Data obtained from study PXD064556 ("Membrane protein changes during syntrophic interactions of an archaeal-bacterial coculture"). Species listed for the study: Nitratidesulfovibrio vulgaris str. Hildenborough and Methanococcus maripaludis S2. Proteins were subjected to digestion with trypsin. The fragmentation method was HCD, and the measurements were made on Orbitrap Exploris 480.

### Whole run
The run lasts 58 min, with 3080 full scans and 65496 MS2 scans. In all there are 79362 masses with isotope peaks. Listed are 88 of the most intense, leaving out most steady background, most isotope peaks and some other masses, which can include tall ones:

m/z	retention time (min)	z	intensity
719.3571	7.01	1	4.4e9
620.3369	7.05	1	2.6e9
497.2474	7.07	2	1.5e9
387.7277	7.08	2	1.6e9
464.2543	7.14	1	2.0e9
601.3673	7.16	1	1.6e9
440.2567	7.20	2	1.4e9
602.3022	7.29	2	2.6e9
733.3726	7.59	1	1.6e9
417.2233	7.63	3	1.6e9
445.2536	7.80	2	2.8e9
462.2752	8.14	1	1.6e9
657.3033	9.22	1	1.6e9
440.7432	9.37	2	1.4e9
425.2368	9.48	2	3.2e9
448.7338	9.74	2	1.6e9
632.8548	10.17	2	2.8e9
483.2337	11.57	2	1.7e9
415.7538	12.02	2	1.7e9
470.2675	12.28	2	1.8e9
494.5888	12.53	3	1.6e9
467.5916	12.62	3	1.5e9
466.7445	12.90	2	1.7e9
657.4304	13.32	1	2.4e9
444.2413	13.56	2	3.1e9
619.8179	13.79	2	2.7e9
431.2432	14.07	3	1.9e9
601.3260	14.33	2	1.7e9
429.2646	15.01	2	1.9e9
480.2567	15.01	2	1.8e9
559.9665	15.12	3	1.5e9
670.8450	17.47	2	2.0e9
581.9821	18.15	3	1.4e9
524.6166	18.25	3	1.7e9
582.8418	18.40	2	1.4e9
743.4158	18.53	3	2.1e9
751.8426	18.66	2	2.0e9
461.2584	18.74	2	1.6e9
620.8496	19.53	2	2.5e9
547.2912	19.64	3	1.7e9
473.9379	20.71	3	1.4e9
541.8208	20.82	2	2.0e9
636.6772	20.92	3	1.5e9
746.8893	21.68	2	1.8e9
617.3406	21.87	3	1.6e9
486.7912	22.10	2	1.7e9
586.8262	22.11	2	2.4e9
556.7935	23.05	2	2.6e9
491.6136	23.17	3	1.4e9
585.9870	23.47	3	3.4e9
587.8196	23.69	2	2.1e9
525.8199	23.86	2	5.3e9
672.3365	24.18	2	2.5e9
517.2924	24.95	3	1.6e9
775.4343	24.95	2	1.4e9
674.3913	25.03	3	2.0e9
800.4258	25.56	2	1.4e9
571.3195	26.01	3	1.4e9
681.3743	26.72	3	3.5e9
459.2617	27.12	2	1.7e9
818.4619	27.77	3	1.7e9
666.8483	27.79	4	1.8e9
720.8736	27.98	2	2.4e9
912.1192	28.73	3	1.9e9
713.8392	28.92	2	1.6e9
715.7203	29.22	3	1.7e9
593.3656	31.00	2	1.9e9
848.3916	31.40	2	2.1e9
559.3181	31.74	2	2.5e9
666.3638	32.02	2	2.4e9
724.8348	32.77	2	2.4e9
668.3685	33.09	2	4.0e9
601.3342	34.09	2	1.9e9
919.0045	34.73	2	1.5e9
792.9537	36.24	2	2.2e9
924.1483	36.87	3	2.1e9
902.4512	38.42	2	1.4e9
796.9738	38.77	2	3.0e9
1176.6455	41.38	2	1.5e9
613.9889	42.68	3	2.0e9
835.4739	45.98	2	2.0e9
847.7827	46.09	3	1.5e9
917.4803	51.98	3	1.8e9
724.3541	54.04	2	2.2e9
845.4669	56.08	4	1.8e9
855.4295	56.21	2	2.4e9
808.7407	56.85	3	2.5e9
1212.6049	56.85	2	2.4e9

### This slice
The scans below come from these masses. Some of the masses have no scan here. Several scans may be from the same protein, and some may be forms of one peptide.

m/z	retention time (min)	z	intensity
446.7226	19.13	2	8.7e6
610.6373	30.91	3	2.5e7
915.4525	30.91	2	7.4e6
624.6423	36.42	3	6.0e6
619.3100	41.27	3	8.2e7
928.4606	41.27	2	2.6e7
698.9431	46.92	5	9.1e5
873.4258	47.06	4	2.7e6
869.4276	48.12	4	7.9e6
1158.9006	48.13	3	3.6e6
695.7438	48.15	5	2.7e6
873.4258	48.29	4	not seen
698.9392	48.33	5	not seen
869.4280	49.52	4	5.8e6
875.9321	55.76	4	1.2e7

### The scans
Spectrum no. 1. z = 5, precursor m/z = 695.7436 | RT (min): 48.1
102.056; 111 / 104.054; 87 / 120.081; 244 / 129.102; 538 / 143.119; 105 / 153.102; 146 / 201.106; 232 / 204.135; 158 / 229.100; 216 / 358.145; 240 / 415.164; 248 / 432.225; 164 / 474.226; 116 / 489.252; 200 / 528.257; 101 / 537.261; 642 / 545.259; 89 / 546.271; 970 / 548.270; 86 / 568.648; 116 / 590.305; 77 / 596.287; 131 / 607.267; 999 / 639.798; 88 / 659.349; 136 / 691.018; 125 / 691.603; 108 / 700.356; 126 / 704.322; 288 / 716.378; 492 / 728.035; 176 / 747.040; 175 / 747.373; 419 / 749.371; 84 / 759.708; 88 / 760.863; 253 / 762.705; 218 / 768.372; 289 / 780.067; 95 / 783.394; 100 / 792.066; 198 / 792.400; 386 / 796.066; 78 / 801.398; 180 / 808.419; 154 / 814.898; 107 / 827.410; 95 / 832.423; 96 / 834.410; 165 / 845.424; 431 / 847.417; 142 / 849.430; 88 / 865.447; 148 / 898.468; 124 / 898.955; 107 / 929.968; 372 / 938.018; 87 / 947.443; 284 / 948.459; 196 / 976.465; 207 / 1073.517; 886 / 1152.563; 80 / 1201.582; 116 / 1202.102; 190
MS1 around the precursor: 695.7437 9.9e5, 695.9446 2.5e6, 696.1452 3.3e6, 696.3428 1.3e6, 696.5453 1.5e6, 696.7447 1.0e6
Proposed sequence: MFGRDPKDPFSEIFKVFGM(+15.99)GVPMEGLGGPMGK [near certain]
Protein: Heat shock protein Hsp20 (hsp20, Q6LZE5)
Assigned peaks: 102.056 = E immonium | 104.054 = M immonium | 120.081 = F immonium | 129.102 = y1-H2O | 201.106 = internal-PM-CO | 204.135 = y2 | 229.100 = internal-PM | 358.145 = internal-PME | 415.164 = internal-PMEG | 432.225 = y4 | 474.226 = b8++ | 489.252 = y5 | 528.257 = y11-H2O++ | 537.261 = y11++ | 546.271 = y6 | 596.287 = b10++ | 607.267 = b5 | 639.798 = b11++ | 659.349 = y7 | 700.356 = b18+++ | 704.322 = b6 | 716.378 = y8 | 749.371 = b19+++ | 760.863 = b13++ | 768.372 = b20+++ | 801.398 = b21+++ | 827.410 = y9-H2O | 832.423 = b7 | 834.410 = b14++ | 845.424 = y9 | 947.443 = b8 | 976.465 = y10 | 1073.517 = y11 | 1201.582 = b21++

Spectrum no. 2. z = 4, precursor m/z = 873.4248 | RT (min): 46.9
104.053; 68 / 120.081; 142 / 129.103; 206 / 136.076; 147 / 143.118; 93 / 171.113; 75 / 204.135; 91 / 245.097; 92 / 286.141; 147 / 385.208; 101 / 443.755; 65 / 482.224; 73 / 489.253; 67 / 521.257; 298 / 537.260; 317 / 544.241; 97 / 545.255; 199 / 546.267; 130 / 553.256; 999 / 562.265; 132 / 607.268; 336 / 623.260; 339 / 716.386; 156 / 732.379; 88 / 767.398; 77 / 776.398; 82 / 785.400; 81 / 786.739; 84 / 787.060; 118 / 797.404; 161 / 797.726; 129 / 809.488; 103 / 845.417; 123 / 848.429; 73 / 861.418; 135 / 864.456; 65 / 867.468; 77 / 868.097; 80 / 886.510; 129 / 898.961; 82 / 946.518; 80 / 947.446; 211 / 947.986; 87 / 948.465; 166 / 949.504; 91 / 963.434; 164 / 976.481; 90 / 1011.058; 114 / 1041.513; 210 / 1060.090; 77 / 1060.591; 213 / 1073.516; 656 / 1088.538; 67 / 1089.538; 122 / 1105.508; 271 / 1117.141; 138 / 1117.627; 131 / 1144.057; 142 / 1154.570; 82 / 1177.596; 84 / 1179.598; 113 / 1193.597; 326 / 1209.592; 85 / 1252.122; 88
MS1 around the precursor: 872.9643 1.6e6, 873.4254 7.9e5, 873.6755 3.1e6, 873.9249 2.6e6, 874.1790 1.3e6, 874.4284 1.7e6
Relative to scan 1, this peptide measures about 15.99 Da heavier. The peaks in common include that scan's b5, b8 and y2. Moved by the same mass: that scan's y6 to 562.265, y8 to 732.379, y9 to 861.418.
Proposed sequence: MFGRDPKDPFSEIFKVFGMGVPM(+15.99)EGLGGPM(+15.99)GK [likely]; else M(+15.99)FGRDPKDPFSEIFKVFGM(+15.99)GVPMEGLGGPMGK [long shot]
Protein: Heat shock protein Hsp20 (hsp20, Q6LZE5)
Assigned peaks, assuming the first: 104.053 = M immonium | 120.081 = F immonium | 129.103 = y1-H2O | 204.135 = y2 | 521.257 = y11-CH4SO++ | 553.256 = y11++ | 562.265 = y6 | 607.268 = b5 | 732.379 = y8 | 861.418 = y9 | 947.446 = b8 | 947.986 = b16++ | 1041.513 = b18-NH3++ | 1105.508 = y11 | 1144.057 = b20++ | 1193.597 = b21++

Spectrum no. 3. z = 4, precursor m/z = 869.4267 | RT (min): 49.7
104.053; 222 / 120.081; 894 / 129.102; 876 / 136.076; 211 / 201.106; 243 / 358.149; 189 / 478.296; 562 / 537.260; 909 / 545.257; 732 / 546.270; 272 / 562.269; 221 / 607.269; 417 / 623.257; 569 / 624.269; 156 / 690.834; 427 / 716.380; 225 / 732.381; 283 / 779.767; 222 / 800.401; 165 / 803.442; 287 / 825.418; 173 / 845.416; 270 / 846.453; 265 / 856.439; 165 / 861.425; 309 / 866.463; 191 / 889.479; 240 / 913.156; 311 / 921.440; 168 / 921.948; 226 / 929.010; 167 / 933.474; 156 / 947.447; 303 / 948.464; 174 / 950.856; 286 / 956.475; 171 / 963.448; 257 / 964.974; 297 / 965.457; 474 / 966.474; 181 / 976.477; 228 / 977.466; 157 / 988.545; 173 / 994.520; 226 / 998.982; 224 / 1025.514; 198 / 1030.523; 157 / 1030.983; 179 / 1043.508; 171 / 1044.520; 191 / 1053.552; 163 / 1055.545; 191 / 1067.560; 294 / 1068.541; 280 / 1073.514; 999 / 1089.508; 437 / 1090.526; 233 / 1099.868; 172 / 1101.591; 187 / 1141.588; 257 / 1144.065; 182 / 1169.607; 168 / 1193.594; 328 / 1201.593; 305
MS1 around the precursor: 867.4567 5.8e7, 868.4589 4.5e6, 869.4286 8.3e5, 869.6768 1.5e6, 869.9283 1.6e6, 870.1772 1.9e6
Proposed sequence: MFGRDPKDPFSEIFKVFGMGVPM(+15.99)EGLGGPMGK [long shot]; else MFGRDPKDPFSEIFKVFGM(+15.99)GVPMEGLGGPMGK [long shot]; else MFGRDPKDPFSEIFKVFGMGVPMEGLGGPM(+15.99)GK [long shot]; else M(+15.99)FGRDPKDPFSEIFKVFGMGVPMEGLGGPMGK [long shot]
Protein: Heat shock protein Hsp20 (hsp20, Q6LZE5), if the peptide is right
Assigned peaks, assuming the first: 104.053 = M immonium | 120.081 = F immonium | 129.102 = y1-H2O | 545.257 = y11++ | 546.270 = y6 | 607.269 = b5 | 716.380 = y8 | 845.416 = y9 | 947.447 = b8 | 1025.514 = y20-H2O++ | 1089.508 = y11 | 1090.526 = y21-NH3++ | 1144.065 = b20++ | 1193.594 = b21++

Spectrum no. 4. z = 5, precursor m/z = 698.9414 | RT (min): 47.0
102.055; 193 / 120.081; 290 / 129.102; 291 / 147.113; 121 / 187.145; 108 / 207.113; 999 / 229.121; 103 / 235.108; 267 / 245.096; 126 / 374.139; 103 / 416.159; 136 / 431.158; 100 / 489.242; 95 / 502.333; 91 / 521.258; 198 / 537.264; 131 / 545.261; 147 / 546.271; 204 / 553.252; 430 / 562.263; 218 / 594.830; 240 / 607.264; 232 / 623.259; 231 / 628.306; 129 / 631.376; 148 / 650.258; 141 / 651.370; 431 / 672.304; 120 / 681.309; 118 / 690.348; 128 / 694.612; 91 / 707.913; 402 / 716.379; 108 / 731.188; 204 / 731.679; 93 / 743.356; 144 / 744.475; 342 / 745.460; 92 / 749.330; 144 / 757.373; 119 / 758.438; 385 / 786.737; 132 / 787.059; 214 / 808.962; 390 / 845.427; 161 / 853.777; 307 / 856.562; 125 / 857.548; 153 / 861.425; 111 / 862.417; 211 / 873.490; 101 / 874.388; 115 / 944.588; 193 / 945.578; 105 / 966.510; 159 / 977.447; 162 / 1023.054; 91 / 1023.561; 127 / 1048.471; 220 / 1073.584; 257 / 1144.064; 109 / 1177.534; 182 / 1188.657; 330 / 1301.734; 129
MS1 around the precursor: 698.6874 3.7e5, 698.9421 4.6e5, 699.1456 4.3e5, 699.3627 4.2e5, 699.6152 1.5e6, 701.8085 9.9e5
Proposed sequence: MFGRDPKDPFSEIFKVFGM(+15.99)GVPM(+15.99)EGLGGPMGK [long shot]; else M(+15.99)FGRDPKDPFSEIFKVFGMGVPM(+15.99)EGLGGPMGK [long shot]; else M(+15.99)FGRDPKDPFSEIFKVFGM(+15.99)GVPMEGLGGPMGK [long shot]
Protein: Heat shock protein Hsp20 (hsp20, Q6LZE5), if the peptide is right
Assigned peaks, assuming the first: 102.055 = E immonium | 120.081 = F immonium | 129.102 = y1-H2O | 147.113 = y1 | 489.242 = y5 | 545.261 = y11++ | 546.271 = y6 | 607.264 = b5 | 716.379 = y8 | 845.427 = y9
Probable second peptide in the scan: SFDYHVIDAETTLLDESILENLKK, 4+, precursor 699.11. Ions: 235.108 = b2 | 631.376 = y5 | 650.258 = b5 | 749.330 = b6 | 857.548 = y7 | 862.417 = b7 | 977.447 = b8 | 1188.657 = y10 | 1301.734 = y11

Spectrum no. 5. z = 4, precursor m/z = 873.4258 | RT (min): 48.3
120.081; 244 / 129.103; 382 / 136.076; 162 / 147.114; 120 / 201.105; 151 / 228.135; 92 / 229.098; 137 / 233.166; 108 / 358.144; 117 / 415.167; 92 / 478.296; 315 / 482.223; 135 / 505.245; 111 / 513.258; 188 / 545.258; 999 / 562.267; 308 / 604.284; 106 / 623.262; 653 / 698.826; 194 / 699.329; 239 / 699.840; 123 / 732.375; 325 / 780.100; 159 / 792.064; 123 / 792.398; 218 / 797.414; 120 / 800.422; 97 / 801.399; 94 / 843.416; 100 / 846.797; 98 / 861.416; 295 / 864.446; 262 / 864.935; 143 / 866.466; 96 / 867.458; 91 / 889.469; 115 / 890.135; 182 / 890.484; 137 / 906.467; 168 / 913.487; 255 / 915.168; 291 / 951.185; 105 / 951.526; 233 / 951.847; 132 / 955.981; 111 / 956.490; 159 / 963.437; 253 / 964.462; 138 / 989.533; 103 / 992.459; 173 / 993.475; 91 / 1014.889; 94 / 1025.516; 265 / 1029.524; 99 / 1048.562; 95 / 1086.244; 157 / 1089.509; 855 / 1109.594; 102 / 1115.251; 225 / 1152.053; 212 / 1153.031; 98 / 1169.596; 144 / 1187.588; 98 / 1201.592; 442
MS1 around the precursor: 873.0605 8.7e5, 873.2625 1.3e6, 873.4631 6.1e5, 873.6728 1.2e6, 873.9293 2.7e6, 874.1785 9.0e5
Against scan 1, the neutral mass is about 15.99 Da heavier. Recurring here: scan 1's b21++ and b21+++. Shifted by that mass, divided by the ion's charge: that scan's b5 to 623.262, b8 to 963.437, b8++ to 482.223, b10++ to 604.284, y5 to 505.245.
Proposed sequence: M(+15.99)FGRDPKDPFSEIFKVFGMGVPMEGLGGPM(+15.99)GK [very likely]
Protein: Heat shock protein Hsp20 (hsp20, Q6LZE5)
Assigned peaks: 120.081 = F immonium | 129.103 = y1-H2O | 147.114 = y1 | 228.135 = internal-GLG | 358.144 = internal-PME | 415.167 = internal-PMEG | 482.223 = b8++ | 505.245 = y5 | 513.258 = y11-CH4SO++ | 545.258 = y11++ | 562.267 = y6 | 604.284 = b10++ | 623.262 = b5 | 732.375 = y8 | 797.414 = y9-CH4SO | 801.399 = b21+++ | 843.416 = y24+++ | 861.416 = y9 | 955.981 = b16++ | 956.490 = b16++ isotope | 963.437 = b8 | 992.459 = y10 | 1025.516 = y20-H2O++ | 1029.524 = b17++ | 1089.509 = y11 | 1152.053 = b20++ | 1201.592 = b21++

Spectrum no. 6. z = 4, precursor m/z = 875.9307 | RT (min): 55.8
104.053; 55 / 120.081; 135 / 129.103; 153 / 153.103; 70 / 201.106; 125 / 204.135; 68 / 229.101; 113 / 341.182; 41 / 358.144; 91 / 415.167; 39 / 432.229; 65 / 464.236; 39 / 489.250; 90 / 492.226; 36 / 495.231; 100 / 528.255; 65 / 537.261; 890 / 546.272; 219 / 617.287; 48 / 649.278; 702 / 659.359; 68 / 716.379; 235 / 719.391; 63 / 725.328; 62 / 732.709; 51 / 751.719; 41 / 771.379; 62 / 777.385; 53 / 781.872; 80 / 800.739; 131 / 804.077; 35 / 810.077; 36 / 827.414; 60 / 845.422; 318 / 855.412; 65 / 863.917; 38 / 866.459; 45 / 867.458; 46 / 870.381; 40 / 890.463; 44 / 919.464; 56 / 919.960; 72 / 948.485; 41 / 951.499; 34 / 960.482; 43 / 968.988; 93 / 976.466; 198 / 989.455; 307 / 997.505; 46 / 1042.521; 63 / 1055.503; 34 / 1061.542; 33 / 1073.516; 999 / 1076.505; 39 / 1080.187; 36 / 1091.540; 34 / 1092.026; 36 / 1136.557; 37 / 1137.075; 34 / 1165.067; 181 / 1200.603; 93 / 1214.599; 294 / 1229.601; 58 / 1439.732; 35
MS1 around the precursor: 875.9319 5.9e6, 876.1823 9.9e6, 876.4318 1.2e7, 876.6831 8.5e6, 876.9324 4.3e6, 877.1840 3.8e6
Relative to scan 1, the neutral mass is about 26.01 Da heavier. The peaks in common include that scan's y5, y6, y7, y8, y9, y10, y11 and y11++. Shifted by that mass, divided by the ion's charge: scan 1's b21++ to 1214.599.
Proposed sequence: (+42.01)-MFGRDPKDPFSEIFKVFGMGVPMEGLGGPMGK [very likely]
Protein: Heat shock protein Hsp20 (hsp20, Q6LZE5)
Assigned peaks: 104.053 = M immonium | 120.081 = F immonium | 129.103 = y1-H2O | 201.106 = internal-PM-CO | 204.135 = y2 | 229.101 = internal-PM | 341.182 = internal-DPK | 358.144 = internal-PME | 415.167 = internal-PMEG | 432.229 = y4 | 489.250 = y5 | 495.231 = b8++ | 528.255 = y11-H2O++ | 537.261 = y11++ | 546.272 = y6 | 617.287 = b10++ | 649.278 = b5 | 659.359 = y7 | 716.379 = y8 | 725.328 = b12++ | 781.872 = b13++ | 827.414 = y9-H2O | 845.422 = y9 | 855.412 = b14++ | 960.482 = b16-NH3++ | 968.988 = b16++ | 976.466 = y10 | 989.455 = b8 | 1042.521 = b17++ | 1055.503 = y11-H2O | 1073.516 = y11 | 1136.557 = b19++ | 1165.067 = b20++ | 1214.599 = b21++ | 1229.601 = y13

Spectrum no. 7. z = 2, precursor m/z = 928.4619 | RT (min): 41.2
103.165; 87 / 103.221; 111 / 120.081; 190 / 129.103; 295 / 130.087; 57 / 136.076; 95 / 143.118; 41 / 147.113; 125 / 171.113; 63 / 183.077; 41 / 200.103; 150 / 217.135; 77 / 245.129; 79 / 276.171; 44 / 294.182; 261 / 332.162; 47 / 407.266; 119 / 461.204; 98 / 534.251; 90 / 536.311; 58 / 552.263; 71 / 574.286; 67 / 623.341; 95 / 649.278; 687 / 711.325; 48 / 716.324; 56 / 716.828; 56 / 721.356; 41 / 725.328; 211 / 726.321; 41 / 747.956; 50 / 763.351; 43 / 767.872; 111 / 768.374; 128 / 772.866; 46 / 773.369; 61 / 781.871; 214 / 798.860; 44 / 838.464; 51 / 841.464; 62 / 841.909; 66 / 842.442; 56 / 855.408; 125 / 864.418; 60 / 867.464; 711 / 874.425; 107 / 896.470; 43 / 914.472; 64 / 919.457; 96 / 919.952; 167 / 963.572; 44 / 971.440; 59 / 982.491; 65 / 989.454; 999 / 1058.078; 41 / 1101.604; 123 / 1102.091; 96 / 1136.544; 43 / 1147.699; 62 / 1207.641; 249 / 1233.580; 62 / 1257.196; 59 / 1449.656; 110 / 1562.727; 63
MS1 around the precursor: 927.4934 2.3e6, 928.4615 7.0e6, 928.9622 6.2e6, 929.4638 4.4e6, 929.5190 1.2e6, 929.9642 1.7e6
Compared with scan 6, the neutral mass is about 1644.78 Da lighter. The peaks in common include scan 6's b5, b8, b12++, b13++ and b14++.
Proposed sequence: (+42.01)-MFGRDPKDPFSEIFK [near certain]
Protein: Heat shock protein Hsp20 (hsp20, Q6LZE5)
Assigned peaks: 120.081 = F immonium | 129.103 = y1-H2O | 130.087 = y1-NH3 | 147.113 = y1 | 217.135 = internal-PF-CO | 245.129 = internal-PF | 276.171 = y2-H2O | 294.182 = y2 | 332.162 = internal-PFS | 407.266 = y3 | 461.204 = internal-PFSE | 534.251 = b4 | 536.311 = y4 | 574.286 = internal-PFSEI | 623.341 = y5 | 649.278 = b5 | 716.324 = b12-H2O++ | 716.828 = b12-H2O++ isotope | 721.356 = internal-PFSEIF | 725.328 = b12++ | 772.866 = b13-H2O++ | 773.369 = b13-H2O++ isotope | 781.871 = b13++ | 855.408 = b14++ | 867.464 = y7 | 874.425 = b7 | 919.457 = precursor-H2O++ | 919.952 = precursor-NH3++ | 971.440 = b8-H2O | 982.491 = y8 | 989.454 = b8 | 1207.641 = y10 | 1233.580 = b10 | 1449.656 = b12 | 1562.727 = b13

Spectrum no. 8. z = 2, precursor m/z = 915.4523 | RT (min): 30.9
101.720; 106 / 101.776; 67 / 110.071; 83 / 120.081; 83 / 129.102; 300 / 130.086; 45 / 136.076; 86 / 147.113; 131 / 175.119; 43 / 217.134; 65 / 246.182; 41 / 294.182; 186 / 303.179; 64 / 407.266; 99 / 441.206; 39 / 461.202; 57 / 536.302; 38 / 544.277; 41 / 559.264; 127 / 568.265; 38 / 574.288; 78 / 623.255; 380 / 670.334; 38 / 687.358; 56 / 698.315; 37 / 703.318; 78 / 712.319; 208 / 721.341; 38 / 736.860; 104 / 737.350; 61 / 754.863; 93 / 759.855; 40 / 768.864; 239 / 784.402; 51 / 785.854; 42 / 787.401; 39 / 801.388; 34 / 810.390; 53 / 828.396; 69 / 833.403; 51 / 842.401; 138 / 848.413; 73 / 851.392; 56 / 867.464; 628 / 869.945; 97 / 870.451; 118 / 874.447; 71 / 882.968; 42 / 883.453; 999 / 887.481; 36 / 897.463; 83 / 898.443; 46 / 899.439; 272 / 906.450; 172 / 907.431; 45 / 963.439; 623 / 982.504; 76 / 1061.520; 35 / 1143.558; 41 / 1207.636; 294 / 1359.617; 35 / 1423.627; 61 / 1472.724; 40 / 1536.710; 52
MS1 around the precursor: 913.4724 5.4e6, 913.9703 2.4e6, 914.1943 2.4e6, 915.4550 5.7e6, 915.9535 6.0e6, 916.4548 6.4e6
Relative to scan 5, this peptide measures about 1660.78 Da lighter. The peaks in common include that scan's b5, b8 and y1.
Proposed sequence: M(+15.99)FGRDPKDPFSEIFK [near certain]
Protein: Heat shock protein Hsp20 (hsp20, Q6LZE5)
Assigned peaks: 120.081 = F immonium | 129.102 = y1-H2O | 130.086 = y1-NH3 | 147.113 = y1 | 294.182 = y2 | 407.266 = y3 | 461.202 = internal-PFSE | 536.302 = y4 | 559.264 = b5-CH4SO | 574.288 = internal-PFSEI | 623.255 = b5 | 703.318 = b12-H2O++ | 712.319 = b12++ | 759.855 = b13-H2O++ | 768.864 = b13++ | 833.403 = b14-H2O++ | 842.401 = b14++ | 848.413 = b7 | 867.464 = y7 | 883.453 = precursor-CH4SO++ | 899.439 = b8-CH4SO | 906.450 = precursor-H2O++ | 963.439 = b8 | 982.504 = y8 | 1143.558 = b10-CH4SO | 1207.636 = y10 | 1423.627 = b12 | 1472.724 = b13-CH4SO | 1536.710 = b13

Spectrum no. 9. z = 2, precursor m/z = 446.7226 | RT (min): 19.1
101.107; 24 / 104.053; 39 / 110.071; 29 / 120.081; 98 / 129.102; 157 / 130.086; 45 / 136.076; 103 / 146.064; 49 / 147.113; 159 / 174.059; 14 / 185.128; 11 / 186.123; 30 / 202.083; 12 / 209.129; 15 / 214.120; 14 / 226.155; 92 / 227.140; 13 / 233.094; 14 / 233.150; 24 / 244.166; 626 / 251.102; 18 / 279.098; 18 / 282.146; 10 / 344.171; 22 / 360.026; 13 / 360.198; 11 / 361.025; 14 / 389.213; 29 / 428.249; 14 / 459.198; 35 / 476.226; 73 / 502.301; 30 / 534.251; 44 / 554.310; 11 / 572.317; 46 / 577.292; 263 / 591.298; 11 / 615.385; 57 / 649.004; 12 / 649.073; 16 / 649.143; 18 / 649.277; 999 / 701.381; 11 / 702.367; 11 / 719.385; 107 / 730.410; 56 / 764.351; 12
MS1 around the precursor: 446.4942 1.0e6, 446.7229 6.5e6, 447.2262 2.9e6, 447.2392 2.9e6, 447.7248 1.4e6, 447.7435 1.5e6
Against scan 7, the neutral mass is about 963.48 Da lighter. Recurring here: that scan's b4, b5 and y1. Moved by the same mass: that scan's y10 to 244.166 (y2 here).
Proposed sequence: (+42.01)-MFGRDPK [near certain]
Protein: Heat shock protein Hsp20 (hsp20, Q6LZE5)
Assigned peaks: 101.107 = K immonium | 104.053 = M immonium | 120.081 = F immonium | 129.102 = y1-H2O | 130.086 = y1-NH3 | 146.064 = a1 | 147.113 = y1 | 174.059 = b1 | 226.155 = y2-H2O | 227.140 = y2-NH3 | 244.166 = y2 | 360.198 = y6++ | 476.226 = internal-FGRD | 534.251 = b4 | 554.310 = y5-H2O | 572.317 = y5 | 649.277 = b5 | 701.381 = y6-H2O | 719.385 = y6

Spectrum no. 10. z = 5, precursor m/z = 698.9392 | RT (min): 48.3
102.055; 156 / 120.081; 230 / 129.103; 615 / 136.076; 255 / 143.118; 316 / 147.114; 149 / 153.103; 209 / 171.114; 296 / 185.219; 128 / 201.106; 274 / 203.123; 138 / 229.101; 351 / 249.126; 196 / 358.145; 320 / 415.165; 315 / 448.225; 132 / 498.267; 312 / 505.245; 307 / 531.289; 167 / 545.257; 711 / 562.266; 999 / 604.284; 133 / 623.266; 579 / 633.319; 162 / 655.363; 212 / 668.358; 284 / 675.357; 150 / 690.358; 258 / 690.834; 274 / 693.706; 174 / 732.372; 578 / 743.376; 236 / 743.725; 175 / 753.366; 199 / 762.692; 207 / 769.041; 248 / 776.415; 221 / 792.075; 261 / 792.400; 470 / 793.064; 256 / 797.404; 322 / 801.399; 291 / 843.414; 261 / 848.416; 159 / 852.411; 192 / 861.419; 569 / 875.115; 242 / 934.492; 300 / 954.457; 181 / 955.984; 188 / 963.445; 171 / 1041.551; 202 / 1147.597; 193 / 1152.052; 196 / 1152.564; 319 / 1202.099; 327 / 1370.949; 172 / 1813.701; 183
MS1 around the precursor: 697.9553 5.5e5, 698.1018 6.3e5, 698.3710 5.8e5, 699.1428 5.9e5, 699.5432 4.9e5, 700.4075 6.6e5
Same neutral mass as scan 5, at another charge and at about the same time. Shared peaks include scan 5's b21+++, y1, y5, y6, y8, y9, y11++ and y24+++.
Proposed sequence: M(+15.99)FGRDPKDPFSEIFKVFGMGVPMEGLGGPM(+15.99)GK [very likely]
Protein: Heat shock protein Hsp20 (hsp20, Q6LZE5)
Assigned peaks: 102.055 = E immonium | 120.081 = F immonium | 129.103 = y1-H2O | 147.114 = y1 | 358.145 = internal-PME | 415.165 = internal-PMEG | 448.225 = y4 | 498.267 = y6-CH4SO | 505.245 = y5 | 545.257 = y11++ | 562.266 = y6 | 604.284 = b10++ | 623.266 = b5 | 675.357 = y7 | 732.372 = y8 | 801.399 = b21+++ | 843.414 = y24+++ | 848.416 = b7 | 861.419 = y9 | 955.984 = b16++ | 963.445 = b8 | 1152.052 = b20++ | 1152.564 = b20++ isotope

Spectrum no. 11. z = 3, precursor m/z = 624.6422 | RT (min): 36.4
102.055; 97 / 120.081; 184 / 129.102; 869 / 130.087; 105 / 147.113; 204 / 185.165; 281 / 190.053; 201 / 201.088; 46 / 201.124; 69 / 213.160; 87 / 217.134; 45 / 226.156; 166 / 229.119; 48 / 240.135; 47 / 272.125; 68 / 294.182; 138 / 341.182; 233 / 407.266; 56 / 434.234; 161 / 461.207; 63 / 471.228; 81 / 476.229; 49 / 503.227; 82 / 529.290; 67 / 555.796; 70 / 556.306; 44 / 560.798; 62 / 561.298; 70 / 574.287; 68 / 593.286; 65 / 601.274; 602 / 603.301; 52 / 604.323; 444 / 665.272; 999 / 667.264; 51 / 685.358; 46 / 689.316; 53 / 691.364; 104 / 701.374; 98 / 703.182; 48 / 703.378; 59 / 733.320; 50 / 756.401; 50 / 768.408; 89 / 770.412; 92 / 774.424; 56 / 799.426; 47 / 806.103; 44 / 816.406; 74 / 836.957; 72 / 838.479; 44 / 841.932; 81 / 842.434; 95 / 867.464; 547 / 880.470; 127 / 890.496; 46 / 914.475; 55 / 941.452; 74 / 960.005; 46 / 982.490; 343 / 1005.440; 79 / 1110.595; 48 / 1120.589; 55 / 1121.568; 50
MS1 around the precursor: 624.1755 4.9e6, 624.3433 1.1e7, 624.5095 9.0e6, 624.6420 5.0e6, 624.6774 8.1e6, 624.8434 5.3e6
Against scan 7, the neutral mass is about 16.00 Da heavier. The peaks in common include that scan's y1, y2, y3, y7 and y8. Shifted by that mass, divided by the ion's charge: scan 7's b5 to 665.272, b8 to 1005.440, b12++ to 733.320.
Proposed sequence: (+42.01)-M(+15.99)FGRDPKDPFSEIFK [near certain]
Protein: Heat shock protein Hsp20 (hsp20, Q6LZE5)
Assigned peaks: 102.055 = E immonium | 120.081 = F immonium | 129.102 = y1-H2O | 130.087 = y1-NH3 | 147.113 = y1 | 190.053 = b1 | 226.156 = internal-PK | 294.182 = y2 | 341.182 = internal-DPK | 407.266 = y3 | 434.234 = y7++ | 461.207 = internal-PFSE | 476.229 = internal-FGRD | 503.227 = b8++ | 555.796 = y9++ | 574.287 = internal-PFSEI | 601.274 = b5-CH4SO | 604.323 = y10++ | 665.272 = b5 | 733.320 = b12++ | 770.412 = y6 | 841.932 = y14++ | 842.434 = y14++ isotope | 867.464 = y7 | 941.452 = b8-CH4SO | 982.490 = y8 | 1005.440 = b8 | 1110.595 = y9

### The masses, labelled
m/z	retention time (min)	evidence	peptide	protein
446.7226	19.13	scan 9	(+42.01)-MFGRDPK	hsp20
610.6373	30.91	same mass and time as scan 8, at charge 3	M(+15.99)FGRDPKDPFSEIFK	hsp20
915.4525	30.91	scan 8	M(+15.99)FGRDPKDPFSEIFK	hsp20
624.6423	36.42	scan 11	(+42.01)-M(+15.99)FGRDPKDPFSEIFK	hsp20
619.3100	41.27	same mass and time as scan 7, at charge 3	(+42.01)-MFGRDPKDPFSEIFK	hsp20
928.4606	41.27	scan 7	(+42.01)-MFGRDPKDPFSEIFK	hsp20
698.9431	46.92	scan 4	MFGRDPKDPFSEIFKVFGM(+15.99)GVPM(+15.99)EGLGGPMGK (only a guess)	hsp20, if the peptide is right
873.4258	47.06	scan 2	MFGRDPKDPFSEIFKVFGMGVPM(+15.99)EGLGGPM(+15.99)GK (site uncertain)	hsp20
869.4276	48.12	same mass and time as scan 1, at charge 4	MFGRDPKDPFSEIFKVFGM(+15.99)GVPMEGLGGPMGK	hsp20
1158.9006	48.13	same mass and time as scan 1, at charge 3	MFGRDPKDPFSEIFKVFGM(+15.99)GVPMEGLGGPMGK	hsp20
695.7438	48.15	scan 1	MFGRDPKDPFSEIFKVFGM(+15.99)GVPMEGLGGPMGK	hsp20
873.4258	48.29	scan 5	M(+15.99)FGRDPKDPFSEIFKVFGMGVPMEGLGGPM(+15.99)GK	hsp20
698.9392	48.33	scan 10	M(+15.99)FGRDPKDPFSEIFKVFGMGVPMEGLGGPM(+15.99)GK	hsp20
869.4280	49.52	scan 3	MFGRDPKDPFSEIFKVFGMGVPM(+15.99)EGLGGPMGK (only a guess)	hsp20, if the peptide is right
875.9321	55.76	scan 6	(+42.01)-MFGRDPKDPFSEIFKVFGMGVPMEGLGGPMGK	hsp20

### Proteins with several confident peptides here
- Scans 1, 2, 5, 6, 7, 8, 9, 10 and 11: 3 peptides of Heat shock protein Hsp20 (hsp20, Q6LZE5). These scans cover residues 1-32 of its 154 residues. Scans 3 and 4 may belong here too.